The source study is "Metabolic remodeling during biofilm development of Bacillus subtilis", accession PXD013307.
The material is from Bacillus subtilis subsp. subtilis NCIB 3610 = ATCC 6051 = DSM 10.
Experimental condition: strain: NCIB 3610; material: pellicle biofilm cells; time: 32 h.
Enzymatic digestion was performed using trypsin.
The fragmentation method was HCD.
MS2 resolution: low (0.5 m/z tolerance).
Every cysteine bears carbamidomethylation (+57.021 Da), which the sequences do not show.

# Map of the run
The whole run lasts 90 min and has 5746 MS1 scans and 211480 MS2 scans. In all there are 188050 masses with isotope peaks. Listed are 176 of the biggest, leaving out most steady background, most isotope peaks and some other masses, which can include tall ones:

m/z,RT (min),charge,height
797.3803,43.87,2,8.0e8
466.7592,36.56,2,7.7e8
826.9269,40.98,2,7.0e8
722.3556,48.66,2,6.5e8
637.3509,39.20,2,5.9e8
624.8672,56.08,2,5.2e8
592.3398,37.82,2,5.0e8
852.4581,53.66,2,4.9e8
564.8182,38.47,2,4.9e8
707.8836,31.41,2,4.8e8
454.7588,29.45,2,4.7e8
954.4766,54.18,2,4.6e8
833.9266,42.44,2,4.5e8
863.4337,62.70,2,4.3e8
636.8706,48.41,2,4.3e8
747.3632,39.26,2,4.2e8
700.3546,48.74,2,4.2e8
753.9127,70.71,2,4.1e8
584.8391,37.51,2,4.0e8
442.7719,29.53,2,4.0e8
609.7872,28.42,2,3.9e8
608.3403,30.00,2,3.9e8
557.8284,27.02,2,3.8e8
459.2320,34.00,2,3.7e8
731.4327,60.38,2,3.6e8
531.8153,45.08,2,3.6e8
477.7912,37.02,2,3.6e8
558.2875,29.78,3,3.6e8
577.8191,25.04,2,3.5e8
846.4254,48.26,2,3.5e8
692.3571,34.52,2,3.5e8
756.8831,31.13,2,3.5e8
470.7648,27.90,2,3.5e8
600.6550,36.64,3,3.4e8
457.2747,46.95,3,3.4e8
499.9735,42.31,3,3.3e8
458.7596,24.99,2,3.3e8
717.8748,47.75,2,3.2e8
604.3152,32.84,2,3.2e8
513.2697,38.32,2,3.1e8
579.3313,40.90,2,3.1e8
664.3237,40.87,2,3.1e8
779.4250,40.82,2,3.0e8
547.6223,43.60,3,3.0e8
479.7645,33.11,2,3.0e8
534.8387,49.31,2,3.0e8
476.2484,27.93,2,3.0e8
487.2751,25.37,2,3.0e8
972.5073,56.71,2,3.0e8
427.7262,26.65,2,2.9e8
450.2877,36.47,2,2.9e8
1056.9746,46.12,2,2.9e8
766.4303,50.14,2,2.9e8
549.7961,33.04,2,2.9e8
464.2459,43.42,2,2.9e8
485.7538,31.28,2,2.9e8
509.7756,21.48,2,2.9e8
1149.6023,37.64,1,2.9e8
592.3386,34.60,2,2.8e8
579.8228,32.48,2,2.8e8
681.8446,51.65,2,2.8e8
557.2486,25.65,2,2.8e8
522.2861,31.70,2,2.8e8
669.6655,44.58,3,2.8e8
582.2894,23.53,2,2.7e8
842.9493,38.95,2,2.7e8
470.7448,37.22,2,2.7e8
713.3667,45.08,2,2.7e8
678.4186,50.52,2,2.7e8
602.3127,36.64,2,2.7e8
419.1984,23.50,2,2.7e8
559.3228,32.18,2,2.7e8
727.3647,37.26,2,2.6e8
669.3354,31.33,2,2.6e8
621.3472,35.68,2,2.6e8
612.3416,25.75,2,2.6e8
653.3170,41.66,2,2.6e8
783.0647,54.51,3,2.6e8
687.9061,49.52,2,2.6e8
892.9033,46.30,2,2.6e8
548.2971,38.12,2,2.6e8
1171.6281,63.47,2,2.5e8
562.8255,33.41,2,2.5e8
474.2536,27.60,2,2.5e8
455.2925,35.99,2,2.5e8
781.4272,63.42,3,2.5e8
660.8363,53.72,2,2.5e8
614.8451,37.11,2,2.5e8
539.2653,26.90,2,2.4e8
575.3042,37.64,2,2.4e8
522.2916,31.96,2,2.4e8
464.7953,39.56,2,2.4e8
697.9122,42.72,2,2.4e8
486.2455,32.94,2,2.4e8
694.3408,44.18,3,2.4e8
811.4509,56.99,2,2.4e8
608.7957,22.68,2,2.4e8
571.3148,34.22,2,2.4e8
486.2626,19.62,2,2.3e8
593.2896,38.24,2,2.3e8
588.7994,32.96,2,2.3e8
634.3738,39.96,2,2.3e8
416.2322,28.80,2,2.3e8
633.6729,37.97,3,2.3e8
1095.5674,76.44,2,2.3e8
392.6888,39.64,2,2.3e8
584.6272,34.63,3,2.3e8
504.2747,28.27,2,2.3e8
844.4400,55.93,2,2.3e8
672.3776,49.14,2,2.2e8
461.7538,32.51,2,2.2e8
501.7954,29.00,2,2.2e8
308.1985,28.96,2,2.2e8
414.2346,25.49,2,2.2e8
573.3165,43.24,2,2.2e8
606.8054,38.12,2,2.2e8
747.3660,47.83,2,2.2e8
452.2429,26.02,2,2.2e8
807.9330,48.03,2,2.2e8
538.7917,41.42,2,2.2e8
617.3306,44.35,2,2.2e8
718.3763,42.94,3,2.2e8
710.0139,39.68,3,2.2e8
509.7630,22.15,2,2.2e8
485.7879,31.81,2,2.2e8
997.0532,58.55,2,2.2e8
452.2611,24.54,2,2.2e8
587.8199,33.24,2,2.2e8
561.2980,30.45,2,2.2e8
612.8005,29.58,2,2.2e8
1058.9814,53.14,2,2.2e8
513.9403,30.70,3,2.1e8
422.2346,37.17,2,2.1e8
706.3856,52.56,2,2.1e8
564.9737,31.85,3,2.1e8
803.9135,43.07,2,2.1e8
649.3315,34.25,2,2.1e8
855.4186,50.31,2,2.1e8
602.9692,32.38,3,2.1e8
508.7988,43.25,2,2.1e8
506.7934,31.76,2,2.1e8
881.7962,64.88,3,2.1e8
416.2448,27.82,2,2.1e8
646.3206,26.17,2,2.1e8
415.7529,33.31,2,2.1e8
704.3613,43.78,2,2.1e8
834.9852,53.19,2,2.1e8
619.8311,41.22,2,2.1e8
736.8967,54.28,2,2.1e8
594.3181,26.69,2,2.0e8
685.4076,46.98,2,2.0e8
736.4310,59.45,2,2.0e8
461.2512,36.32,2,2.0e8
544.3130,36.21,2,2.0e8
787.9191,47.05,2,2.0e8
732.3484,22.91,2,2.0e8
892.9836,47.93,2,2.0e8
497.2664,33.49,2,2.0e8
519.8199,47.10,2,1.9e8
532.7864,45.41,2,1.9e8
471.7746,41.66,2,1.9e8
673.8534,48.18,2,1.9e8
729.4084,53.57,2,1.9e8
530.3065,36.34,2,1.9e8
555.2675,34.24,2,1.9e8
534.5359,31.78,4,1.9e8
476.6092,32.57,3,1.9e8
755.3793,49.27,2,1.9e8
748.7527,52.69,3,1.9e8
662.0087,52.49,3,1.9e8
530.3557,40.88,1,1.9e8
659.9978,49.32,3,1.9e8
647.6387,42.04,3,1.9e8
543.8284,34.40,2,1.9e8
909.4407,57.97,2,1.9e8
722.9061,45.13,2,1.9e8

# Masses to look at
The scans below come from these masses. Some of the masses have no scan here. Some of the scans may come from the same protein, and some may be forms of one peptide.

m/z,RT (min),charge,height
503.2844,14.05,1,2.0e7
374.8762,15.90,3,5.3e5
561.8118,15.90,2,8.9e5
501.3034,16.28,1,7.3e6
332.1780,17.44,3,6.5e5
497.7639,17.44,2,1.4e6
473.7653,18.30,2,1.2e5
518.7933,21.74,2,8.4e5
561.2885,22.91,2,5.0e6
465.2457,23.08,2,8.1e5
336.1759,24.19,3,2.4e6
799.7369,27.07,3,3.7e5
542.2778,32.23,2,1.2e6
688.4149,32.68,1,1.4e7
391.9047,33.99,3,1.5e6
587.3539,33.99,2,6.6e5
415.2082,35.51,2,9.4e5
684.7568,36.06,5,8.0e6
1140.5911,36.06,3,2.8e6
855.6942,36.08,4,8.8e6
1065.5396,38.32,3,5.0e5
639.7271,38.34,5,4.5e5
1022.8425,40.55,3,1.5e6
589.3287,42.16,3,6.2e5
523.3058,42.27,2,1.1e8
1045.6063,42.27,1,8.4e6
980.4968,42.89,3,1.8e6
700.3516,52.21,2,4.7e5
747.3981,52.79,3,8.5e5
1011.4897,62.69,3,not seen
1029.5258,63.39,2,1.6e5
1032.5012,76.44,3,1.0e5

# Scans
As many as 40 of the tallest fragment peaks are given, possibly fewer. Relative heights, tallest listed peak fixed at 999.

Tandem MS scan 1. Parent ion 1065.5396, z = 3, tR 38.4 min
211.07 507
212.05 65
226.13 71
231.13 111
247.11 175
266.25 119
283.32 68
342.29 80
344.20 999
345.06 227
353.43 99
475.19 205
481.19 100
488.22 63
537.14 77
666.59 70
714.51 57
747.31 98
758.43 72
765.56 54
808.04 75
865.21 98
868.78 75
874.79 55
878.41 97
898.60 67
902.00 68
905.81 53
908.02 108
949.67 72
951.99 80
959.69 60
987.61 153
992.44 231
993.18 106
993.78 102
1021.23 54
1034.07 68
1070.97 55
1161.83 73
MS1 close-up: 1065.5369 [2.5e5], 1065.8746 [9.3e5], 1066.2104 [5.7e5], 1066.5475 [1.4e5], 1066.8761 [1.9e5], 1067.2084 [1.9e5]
Assignments: 344.20 y3+, 992.44 b9+, 475.19 y4+, 247.11 y2+, 987.61 b19++, 266.25 b2+, 481.19 b4+, 878.41 b8+, 666.59 b13++
Candidate: KHSKPTQANPQGGISNQEAPIHVSNVMPLD
Assignment confidence: 0.90
Lower-ranked matches: -

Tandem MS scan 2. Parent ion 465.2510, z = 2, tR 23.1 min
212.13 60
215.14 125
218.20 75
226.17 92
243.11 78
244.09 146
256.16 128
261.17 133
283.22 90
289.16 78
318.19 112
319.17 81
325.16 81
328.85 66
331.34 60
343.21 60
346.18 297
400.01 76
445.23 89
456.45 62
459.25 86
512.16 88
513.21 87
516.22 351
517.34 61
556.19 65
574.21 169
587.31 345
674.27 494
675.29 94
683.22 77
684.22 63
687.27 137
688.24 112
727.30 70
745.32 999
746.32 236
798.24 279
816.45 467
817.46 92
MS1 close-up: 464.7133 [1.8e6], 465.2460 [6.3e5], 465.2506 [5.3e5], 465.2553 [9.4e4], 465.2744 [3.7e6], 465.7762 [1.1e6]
Assignments: 574.21 y5+, 244.09 y2+, 687.27 y6+, 215.14 a2+, 226.17 y2-H2O+, 445.23 y4+, 243.11 b2+, 556.19 y5-H2O+, 331.34 y3+
Candidate: ELLENSPK
Assignment confidence: 0.90
Lower-ranked matches: -

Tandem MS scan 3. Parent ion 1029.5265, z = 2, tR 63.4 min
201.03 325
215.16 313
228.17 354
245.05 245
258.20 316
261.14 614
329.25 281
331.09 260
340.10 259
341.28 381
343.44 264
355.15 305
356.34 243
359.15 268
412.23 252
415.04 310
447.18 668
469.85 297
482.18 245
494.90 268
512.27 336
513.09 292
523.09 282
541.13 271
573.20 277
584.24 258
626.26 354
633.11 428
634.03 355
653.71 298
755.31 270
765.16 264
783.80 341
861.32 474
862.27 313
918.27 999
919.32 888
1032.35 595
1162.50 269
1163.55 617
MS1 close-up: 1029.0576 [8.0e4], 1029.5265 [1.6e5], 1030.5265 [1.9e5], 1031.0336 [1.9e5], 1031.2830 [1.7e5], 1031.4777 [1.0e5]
Assignments: 918.27 y8+, 447.18 y4+, 261.14 y2+, 861.32 y7+, 633.11 y5+, 626.26 a7+, 215.16 b2+, 862.27 y7+ isotope, 523.09 b6-H2O+, 541.13 b6+, 755.31 a8+, 1162.50 y10+, 359.15 a4+, 765.16 b8-H2O+
Candidate: ITGDGPIELMIGPMWSVNK
Assignment confidence: 0.99
Lower-ranked matches: -

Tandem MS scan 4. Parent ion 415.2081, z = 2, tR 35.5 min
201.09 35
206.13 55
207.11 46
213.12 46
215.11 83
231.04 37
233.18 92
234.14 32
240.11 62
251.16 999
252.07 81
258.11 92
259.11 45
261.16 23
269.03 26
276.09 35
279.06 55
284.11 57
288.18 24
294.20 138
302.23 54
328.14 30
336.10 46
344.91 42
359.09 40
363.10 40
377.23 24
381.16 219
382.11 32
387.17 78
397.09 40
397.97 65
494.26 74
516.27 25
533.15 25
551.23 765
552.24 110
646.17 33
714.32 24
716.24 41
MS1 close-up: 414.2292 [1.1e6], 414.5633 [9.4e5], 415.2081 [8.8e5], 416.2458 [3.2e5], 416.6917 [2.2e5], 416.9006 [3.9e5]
Assignments: 251.16 a2+, 551.23 y5+, 381.16 y3+, 294.20 y2+, 552.24 y5+ isotope, 494.26 y4+, 279.06 b2+, 336.10 b3+, 382.11 y3+ isotope, 714.32 y6+
Candidate: DYGLSFK
Assignment confidence: 0.99
Lower-ranked matches: -

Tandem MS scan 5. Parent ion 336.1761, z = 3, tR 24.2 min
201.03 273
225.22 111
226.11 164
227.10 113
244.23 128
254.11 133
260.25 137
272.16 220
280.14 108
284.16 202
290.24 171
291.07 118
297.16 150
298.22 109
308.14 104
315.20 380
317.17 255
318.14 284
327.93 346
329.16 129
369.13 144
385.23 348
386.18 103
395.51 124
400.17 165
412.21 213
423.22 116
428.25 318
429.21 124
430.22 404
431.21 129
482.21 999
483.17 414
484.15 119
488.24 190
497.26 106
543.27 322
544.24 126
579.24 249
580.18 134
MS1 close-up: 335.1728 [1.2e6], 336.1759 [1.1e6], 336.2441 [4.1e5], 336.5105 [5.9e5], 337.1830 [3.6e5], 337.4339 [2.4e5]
Assignments: no assignments
Candidate: no confident match

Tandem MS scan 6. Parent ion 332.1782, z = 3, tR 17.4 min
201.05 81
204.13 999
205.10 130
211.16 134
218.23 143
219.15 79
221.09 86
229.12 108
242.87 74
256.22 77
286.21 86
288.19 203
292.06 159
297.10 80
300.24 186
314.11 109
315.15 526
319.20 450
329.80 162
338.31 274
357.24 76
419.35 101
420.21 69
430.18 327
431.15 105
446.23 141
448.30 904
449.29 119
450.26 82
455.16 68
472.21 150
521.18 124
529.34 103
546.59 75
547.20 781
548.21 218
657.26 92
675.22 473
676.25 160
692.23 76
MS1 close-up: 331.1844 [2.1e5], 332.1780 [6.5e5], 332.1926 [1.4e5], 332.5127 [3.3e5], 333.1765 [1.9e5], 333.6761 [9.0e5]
Assignments: 204.13 y2+, 547.20 y5+ or b5+, 675.22 y6+, 319.20 y3+, 338.31 y6++, 292.06 a3+
Candidate: VGYKVEDGK
Assignment confidence: 0.99
Lower-ranked matches: -

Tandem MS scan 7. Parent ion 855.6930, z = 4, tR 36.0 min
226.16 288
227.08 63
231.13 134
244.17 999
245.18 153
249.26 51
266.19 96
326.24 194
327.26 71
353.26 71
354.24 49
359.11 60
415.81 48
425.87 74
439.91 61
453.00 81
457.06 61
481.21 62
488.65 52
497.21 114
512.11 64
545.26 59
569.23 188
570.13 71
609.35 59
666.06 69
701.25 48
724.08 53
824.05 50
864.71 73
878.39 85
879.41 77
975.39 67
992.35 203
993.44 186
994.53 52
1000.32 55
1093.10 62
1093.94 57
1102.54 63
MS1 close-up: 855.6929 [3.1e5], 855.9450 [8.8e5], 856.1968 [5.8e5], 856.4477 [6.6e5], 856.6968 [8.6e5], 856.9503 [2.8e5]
Compared with scan 1, this peptide measures about 225.15 Da heavier. Shared peaks include scan 1's b2+, b4+, b8+ and b9+. Shifted by that mass: scan 1's y3+ to 569.23 (y5+ here).
Assignments: 244.17 y2+, 226.16 y2-H2O+, 992.35 b9+, 569.23 y5+, 497.21 b9++, 266.19 b2+, 878.39 b8+, 570.13 y5+ isotope, 353.26 b3+, 975.39 b9-NH3+, 481.21 b4+, 439.91 b8++, 359.11 y3+, 609.35 b11++, 545.26 b10++, 1000.32 y9+
Candidate: KHSKPTQANPQGGISNQEAPIHVSNVMPLDPK
Assignment confidence: 0.99
Lower-ranked matches: -

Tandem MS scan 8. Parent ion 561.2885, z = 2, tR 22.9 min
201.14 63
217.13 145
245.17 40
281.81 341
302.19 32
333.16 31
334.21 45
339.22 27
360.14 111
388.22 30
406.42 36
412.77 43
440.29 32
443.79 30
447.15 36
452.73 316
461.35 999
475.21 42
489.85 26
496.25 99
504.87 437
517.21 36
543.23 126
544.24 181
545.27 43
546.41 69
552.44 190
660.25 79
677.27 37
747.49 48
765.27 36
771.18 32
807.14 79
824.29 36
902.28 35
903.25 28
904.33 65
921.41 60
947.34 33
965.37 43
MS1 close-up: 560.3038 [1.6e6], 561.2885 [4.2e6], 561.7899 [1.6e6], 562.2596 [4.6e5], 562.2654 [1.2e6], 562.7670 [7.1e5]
Assignments: no assignments
Candidate: not identified

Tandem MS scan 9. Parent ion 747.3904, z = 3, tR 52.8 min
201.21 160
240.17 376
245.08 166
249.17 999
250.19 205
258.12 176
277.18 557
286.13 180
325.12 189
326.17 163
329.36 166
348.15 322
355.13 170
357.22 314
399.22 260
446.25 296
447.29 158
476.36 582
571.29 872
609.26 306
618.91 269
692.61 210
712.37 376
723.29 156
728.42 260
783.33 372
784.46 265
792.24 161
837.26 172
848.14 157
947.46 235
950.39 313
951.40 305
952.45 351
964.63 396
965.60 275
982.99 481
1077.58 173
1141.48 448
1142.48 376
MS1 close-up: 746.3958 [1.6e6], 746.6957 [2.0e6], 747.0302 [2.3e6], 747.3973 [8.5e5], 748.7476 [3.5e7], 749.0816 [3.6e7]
Assignments: 249.17 a2+, 277.18 b2+, 982.99 y17++, 712.37 y6+, 783.33 y7+, 348.15 b3+, 618.91 y11++, 947.46 y16++, 692.61 y12++, 792.24 y14++
Candidate: YIAYFQAFTNTHAPVEVLR
Assignment confidence: 0.90
Lower-ranked matches: -

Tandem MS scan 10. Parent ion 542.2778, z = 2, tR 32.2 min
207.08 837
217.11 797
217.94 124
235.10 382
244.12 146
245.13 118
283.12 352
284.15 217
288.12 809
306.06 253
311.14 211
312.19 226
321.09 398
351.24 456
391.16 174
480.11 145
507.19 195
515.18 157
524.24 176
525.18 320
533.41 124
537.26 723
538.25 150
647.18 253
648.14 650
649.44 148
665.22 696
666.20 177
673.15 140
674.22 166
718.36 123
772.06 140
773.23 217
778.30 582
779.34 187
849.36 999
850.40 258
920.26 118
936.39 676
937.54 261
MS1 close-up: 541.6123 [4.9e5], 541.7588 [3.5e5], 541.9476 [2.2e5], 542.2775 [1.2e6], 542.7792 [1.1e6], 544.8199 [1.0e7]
Assignments: 849.36 y8+, 207.08 a2+, 288.12 b3-H2O+, 217.11 b2-H2O+, 537.26 y5+, 665.22 y6+, 936.39 y9+, 778.30 y7+, 351.24 y3+, 235.10 b2+, 937.54 y9+ isotope, 850.40 y8+ isotope, 306.06 b3+, 773.23 b8-NH3+, 779.34 y7+ isotope, 666.20 y6+ isotope, 391.16 a4+, 538.25 y5+ isotope, 480.11 y4+, 533.41 prec-H2O++, 920.26 b9-NH3+
Candidate: FSAIQGEGFK
Assignment confidence: 0.99
Lower-ranked matches: -

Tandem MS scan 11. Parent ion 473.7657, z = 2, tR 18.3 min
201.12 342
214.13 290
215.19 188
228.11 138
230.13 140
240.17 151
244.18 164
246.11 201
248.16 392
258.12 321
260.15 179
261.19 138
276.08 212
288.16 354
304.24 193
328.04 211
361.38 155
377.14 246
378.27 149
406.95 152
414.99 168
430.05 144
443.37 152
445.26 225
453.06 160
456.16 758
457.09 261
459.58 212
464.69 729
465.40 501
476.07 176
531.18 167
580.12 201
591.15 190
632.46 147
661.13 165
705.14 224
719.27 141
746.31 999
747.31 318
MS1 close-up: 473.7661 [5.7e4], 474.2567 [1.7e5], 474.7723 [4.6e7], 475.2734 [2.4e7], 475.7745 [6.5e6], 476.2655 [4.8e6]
Assignments: no assignments
Candidate: unknown

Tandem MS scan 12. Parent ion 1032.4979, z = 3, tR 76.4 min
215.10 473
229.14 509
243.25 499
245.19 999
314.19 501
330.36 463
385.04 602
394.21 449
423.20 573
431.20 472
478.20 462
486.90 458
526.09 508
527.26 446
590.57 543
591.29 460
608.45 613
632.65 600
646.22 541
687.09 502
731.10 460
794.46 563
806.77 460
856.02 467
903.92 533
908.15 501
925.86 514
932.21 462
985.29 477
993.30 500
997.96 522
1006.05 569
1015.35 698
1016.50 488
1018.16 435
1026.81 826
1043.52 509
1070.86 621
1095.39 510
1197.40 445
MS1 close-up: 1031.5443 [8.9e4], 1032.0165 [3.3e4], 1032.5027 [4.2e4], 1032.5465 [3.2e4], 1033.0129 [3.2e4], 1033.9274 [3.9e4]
Assignments: no assignments
Candidate: unidentified

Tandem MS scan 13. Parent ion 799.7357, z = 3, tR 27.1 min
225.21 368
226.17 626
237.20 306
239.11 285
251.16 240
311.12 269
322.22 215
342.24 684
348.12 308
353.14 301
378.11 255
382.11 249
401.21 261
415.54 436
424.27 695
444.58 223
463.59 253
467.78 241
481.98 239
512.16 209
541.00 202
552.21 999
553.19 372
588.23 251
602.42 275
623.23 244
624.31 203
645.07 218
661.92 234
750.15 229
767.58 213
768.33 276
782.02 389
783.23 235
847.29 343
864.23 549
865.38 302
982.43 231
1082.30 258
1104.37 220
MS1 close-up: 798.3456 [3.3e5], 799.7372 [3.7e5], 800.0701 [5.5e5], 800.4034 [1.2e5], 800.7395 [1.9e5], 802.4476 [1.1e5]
Assignments: 552.21 y5+, 342.24 y3+, 864.23 b8+, 553.19 y5+ isotope, 225.21 b2+, 847.29 b8-NH3+, 865.38 b8+ isotope, 353.14 b3+, 602.42 b12++, 623.23 y6+, 750.15 b7+ or b15-H2O++, 767.58 y15++
Candidate: HSKPTQANPQGGISNQEAPIHVS
Assignment confidence: 0.85
Lower-ranked matches: -

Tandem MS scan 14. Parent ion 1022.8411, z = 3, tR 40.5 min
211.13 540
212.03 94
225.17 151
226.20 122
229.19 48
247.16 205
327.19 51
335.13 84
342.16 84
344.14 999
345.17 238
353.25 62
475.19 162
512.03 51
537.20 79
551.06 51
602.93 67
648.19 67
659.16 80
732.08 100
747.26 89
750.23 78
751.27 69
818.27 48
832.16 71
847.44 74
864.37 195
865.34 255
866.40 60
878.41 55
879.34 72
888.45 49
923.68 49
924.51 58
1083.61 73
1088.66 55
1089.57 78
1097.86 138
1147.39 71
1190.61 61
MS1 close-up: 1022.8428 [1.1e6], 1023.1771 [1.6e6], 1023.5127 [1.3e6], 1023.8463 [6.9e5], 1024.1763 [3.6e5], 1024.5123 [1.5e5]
Compared with scan 1, this peptide measures about 128.10 Da lighter. Recurring here: scan 1's y2+, y3+ and y4+. Shifted by that mass: scan 1's b4+ to 353.25 (b3+ here), b9+ to 864.37 (b8+ here).
Assignments: 344.14 y3+, 247.16 y2+, 864.37 b8+, 475.19 y4+, 225.17 b2+, 335.13 b3-H2O+, 1089.57 b10+, 847.44 b8-NH3+, 353.25 b3+, 229.19 y2-H2O+
Candidate: HSKPTQANPQGGISNQEAPIHVSNVMPLD
Assignment confidence: 0.90
Lower-ranked matches: -

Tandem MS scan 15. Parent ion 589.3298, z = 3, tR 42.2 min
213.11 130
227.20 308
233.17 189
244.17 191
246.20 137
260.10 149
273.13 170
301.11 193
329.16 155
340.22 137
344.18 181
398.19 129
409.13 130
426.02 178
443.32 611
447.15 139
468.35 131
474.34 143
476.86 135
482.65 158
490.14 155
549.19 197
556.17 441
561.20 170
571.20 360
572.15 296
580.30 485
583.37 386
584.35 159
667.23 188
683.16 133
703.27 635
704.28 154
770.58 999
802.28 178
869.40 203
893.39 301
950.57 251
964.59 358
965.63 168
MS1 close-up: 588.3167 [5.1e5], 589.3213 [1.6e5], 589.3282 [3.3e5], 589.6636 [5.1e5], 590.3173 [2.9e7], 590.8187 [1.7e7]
Assignments: 770.58 y13++, 583.37 prec-H2O+++, 227.20 b2+, 893.39 y8+, 549.19 y5+, 329.16 y3-H2O+, 447.15 y8++, 246.20 y2+, 340.22 b3+
Candidate: LILIFCLTGWTTTAR
Assignment confidence: 0.25
Lower-ranked matches: -

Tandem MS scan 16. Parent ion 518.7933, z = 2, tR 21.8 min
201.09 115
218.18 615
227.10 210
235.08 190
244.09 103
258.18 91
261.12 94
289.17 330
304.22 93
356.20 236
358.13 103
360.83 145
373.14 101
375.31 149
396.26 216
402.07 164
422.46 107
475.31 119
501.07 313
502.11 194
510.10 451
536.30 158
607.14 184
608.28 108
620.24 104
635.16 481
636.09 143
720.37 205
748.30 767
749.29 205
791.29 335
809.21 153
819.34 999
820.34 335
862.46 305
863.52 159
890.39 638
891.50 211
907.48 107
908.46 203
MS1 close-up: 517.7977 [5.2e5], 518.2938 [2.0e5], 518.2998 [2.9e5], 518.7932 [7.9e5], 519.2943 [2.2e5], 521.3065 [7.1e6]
Assignments: 819.34 b7+, 748.30 b6+, 890.39 b8+, 218.18 y2+, 635.16 b5+, 510.10 prec-H2O++, 820.34 b7+ isotope, 289.17 y3+, 501.07 y5+, 356.20 b3-NH3+, 891.50 b8+ isotope, 227.10 b2-NH3+, 749.29 b6+ isotope, 402.07 y4+, 536.30 b4+, 636.09 b5+ isotope, 475.31 y8++, 201.09 y2-NH3+, 244.09 b2+, 373.14 b3+
Candidate: SREYVLAAK
Assignment confidence: 0.99
Lower-ranked matches: -

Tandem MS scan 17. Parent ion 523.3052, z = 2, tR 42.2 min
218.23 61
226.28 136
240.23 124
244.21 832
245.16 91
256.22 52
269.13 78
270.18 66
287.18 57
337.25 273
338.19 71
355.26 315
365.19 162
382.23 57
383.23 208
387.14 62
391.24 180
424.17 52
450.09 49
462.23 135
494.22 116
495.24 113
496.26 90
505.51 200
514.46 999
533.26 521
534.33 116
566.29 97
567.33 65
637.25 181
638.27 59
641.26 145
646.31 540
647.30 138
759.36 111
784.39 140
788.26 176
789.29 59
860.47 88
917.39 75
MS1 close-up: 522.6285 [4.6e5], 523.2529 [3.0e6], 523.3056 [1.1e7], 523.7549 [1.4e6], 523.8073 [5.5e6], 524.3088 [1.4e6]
Assignments: 514.46 prec-H2O++, 244.21 y2+, 646.31 y6+, 533.26 y5+, 383.23 b4-NH3+, 637.25 b7-H2O+, 391.24 y3+, 784.39 b8-H2O+, 647.30 y6+ isotope, 462.23 y4+, 534.33 y5+ isotope, 759.36 y7+, 566.29 b6-H2O+, 860.47 y8+, 269.13 b3-H2O+, 917.39 y9+, 382.23 b4-H2O+, 287.18 b3+
Candidate: QGTILAAFPK
Assignment confidence: 0.99
Lower-ranked matches: -

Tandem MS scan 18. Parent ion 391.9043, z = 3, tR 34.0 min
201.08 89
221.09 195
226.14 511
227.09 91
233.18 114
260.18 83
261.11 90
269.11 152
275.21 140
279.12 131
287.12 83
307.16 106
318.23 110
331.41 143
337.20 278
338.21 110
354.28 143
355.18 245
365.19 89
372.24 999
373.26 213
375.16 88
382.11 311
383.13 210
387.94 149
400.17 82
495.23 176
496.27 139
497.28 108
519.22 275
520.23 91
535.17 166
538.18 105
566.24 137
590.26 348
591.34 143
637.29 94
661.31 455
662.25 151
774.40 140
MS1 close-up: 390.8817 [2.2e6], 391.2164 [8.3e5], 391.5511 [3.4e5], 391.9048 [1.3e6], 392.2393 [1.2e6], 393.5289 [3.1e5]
Relative to scan 17, this peptide measures about 128.10 Da heavier. Shared peaks include that scan's b3+. Moved by the same mass: that scan's y2+ to 372.24 (y3+ here), y3+ to 519.22 (y4+ here), y4+ to 590.26 (y5+ here), y5+ to 661.31 (y6+ here), y6+ to 774.40 (y7+ here).
Assignments: 372.24 y3+, 661.31 y6+, 590.26 y5+, 382.11 b4-H2O+, 519.22 y4+, 355.18 y3-NH3+, 373.26 y3+ isotope, 495.23 b5-H2O+ or y9++, 662.25 y6+ isotope, 387.94 y7++, 591.34 y5+ isotope, 331.41 y6++, 275.21 y2+, 774.40 y7+, 566.24 b6-H2O+, 637.29 b7-H2O+, 520.23 y4+ isotope, 287.12 b3+, 260.18 y4++, 400.17 b4+
Candidate: QGTILAAFPKK
Assignment confidence: 0.99
Lower-ranked matches: -

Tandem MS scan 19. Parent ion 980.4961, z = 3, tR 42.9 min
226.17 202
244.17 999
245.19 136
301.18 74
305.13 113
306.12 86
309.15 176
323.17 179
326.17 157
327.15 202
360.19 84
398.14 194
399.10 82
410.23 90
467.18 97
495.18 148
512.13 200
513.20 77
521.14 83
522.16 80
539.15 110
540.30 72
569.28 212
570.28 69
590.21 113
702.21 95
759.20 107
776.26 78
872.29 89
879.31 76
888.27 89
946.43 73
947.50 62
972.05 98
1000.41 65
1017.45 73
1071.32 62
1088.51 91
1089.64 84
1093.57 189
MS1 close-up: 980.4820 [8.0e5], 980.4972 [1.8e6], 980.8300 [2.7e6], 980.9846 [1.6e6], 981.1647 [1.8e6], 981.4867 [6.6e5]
Compared with scan 7, the neutral mass is about 480.28 Da lighter. Recurring here: scan 7's y2+, y5+ and y9+. Shifted by that mass: scan 7's b8+ to 398.14 (b4+ here), b9+ to 512.13 (b5+ here).
Assignments: 244.17 y2+, 569.28 y5+, 226.17 y2-H2O+, 327.15 b3+, 512.13 b5+, 398.14 b4+, 309.15 b3-H2O+, 495.18 b5-NH3+, 759.20 y14++, 888.27 y16++, 776.26 b8-H2O+, 513.20 b5+ isotope, 946.43 b10-H2O+, 570.28 y5+ isotope, 1000.41 y9+, 1071.32 b21++
Candidate: PTQANPQGGISNQEAPIHVSNVMPLDPK
Assignment confidence: 0.90
Lower-ranked matches: -

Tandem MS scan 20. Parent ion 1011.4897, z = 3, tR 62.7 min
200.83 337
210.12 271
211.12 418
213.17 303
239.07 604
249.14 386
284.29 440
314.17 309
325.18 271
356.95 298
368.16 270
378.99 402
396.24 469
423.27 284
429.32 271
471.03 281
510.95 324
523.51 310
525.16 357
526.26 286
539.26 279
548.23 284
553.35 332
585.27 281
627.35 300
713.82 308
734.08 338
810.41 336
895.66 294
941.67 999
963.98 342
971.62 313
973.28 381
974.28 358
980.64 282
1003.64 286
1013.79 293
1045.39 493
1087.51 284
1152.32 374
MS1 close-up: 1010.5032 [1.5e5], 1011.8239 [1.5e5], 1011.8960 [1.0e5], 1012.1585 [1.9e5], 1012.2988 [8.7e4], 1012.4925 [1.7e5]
Assignments: no assignments
Candidate: none found

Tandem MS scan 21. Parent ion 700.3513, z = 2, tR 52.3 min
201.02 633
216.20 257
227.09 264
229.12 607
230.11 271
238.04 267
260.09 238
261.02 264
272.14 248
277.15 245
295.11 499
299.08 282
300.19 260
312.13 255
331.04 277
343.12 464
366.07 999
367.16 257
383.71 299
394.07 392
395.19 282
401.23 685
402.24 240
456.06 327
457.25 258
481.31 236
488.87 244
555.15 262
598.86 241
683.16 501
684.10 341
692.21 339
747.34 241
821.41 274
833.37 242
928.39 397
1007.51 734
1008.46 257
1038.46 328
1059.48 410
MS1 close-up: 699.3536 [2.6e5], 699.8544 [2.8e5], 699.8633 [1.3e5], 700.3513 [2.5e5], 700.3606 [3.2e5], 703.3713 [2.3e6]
Assignments: no assignments
Candidate: unassigned

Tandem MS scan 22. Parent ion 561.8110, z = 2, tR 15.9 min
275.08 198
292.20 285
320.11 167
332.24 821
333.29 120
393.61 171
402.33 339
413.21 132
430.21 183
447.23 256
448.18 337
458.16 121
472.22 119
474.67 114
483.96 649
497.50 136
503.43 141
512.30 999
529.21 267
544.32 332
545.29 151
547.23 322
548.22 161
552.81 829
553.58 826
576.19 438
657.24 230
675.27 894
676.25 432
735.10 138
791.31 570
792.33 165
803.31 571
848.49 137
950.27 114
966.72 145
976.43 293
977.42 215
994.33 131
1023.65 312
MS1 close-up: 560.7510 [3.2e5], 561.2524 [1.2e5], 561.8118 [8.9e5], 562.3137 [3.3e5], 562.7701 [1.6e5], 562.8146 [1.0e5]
Against scan 6, the neutral mass is about 128.09 Da heavier. Shifted by that mass, divided by the ion's charge: that scan's y2+ to 332.24 (y3+ here), y3+ to 447.23 (y4+ here), y6+ to 803.31 (y7+ here), y6++ to 402.33 (y7++ here).
Assignments: 512.30 y9++, 675.27 y6+, 552.81 prec-H2O++, 332.24 y3+, 483.96 y8++, 803.31 y7+, 791.31 b7+, 576.19 y5+, 402.33 y7++, 448.18 b4+, 547.23 b5+, 1023.65 y9+, 976.43 b9+, 292.20 a3+, 529.21 b5-H2O+, 447.23 y4+, 657.24 y6-H2O+, 977.42 b9+ isotope, 275.08 y2+, 430.21 b4-H2O+, 320.11 b3+, 792.33 b7+ isotope, 848.49 b8+
Candidate: VGYKVEDGKK
Assignment confidence: 0.99
Lower-ranked matches: -

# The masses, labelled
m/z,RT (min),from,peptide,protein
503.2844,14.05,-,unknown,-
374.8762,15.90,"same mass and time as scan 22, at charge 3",VGYKVEDGKK,rplX
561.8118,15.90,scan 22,VGYKVEDGKK,rplX
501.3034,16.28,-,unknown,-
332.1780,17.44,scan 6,VGYKVEDGK,rplX
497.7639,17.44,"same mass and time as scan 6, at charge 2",VGYKVEDGK,rplX
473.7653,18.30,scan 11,unknown,-
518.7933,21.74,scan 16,SREYVLAAK,appC
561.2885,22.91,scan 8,unknown,-
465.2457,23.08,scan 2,ELLENSPK,sigI
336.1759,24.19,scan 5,unknown,-
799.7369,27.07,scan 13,HSKPTQANPQGGISNQEAPIHVS,rplX
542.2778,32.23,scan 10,FSAIQGEGFK,cspB
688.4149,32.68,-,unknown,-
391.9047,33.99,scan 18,QGTILAAFPKK,rplX
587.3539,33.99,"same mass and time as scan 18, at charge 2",QGTILAAFPKK,rplX
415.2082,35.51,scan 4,DYGLSFK,sigI
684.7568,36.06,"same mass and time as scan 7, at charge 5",KHSKPTQANPQGGISNQEAPIHVSNVMPLDPK,rplX
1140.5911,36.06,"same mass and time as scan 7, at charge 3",KHSKPTQANPQGGISNQEAPIHVSNVMPLDPK,rplX
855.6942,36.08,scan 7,KHSKPTQANPQGGISNQEAPIHVSNVMPLDPK,rplX
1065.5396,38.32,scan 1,KHSKPTQANPQGGISNQEAPIHVSNVMPLD,rplX
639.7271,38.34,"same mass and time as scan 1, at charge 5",KHSKPTQANPQGGISNQEAPIHVSNVMPLD,rplX
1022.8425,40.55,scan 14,HSKPTQANPQGGISNQEAPIHVSNVMPLD,rplX
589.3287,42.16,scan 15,LILIFCLTGWTTTAR (only a guess),"appC, if the peptide is right"
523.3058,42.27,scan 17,QGTILAAFPK,rplX
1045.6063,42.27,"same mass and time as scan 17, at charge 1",QGTILAAFPK,rplX
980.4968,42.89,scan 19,PTQANPQGGISNQEAPIHVSNVMPLDPK,rplX
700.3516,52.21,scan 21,unknown,-
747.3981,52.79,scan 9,YIAYFQAFTNTHAPVEVLR,ytqA
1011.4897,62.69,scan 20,unknown,-
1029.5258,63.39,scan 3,ITGDGPIELMIGPMWSVNK,ytqA
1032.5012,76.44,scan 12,unknown,-

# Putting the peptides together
- Scans 1, 6, 7, 13, 14, 17, 18, 19 and 22: 9 peptides of Large ribosomal subunit protein uL24 (rplX, P0CI78). These scans cover residues 20-30, 43-74 and 81-90 of its 103 residues.
- Scans 2 and 4: 2 peptides of RNA polymerase sigma factor SigI (sigI, O31654). These scans cover residues 159-173 of its 251 residues.
- Scans 3 and 9: 2 peptides of Uncharacterized protein YtqA (ytqA, O35008). These scans cover residues 93-111 and 273-291 of its 322 residues.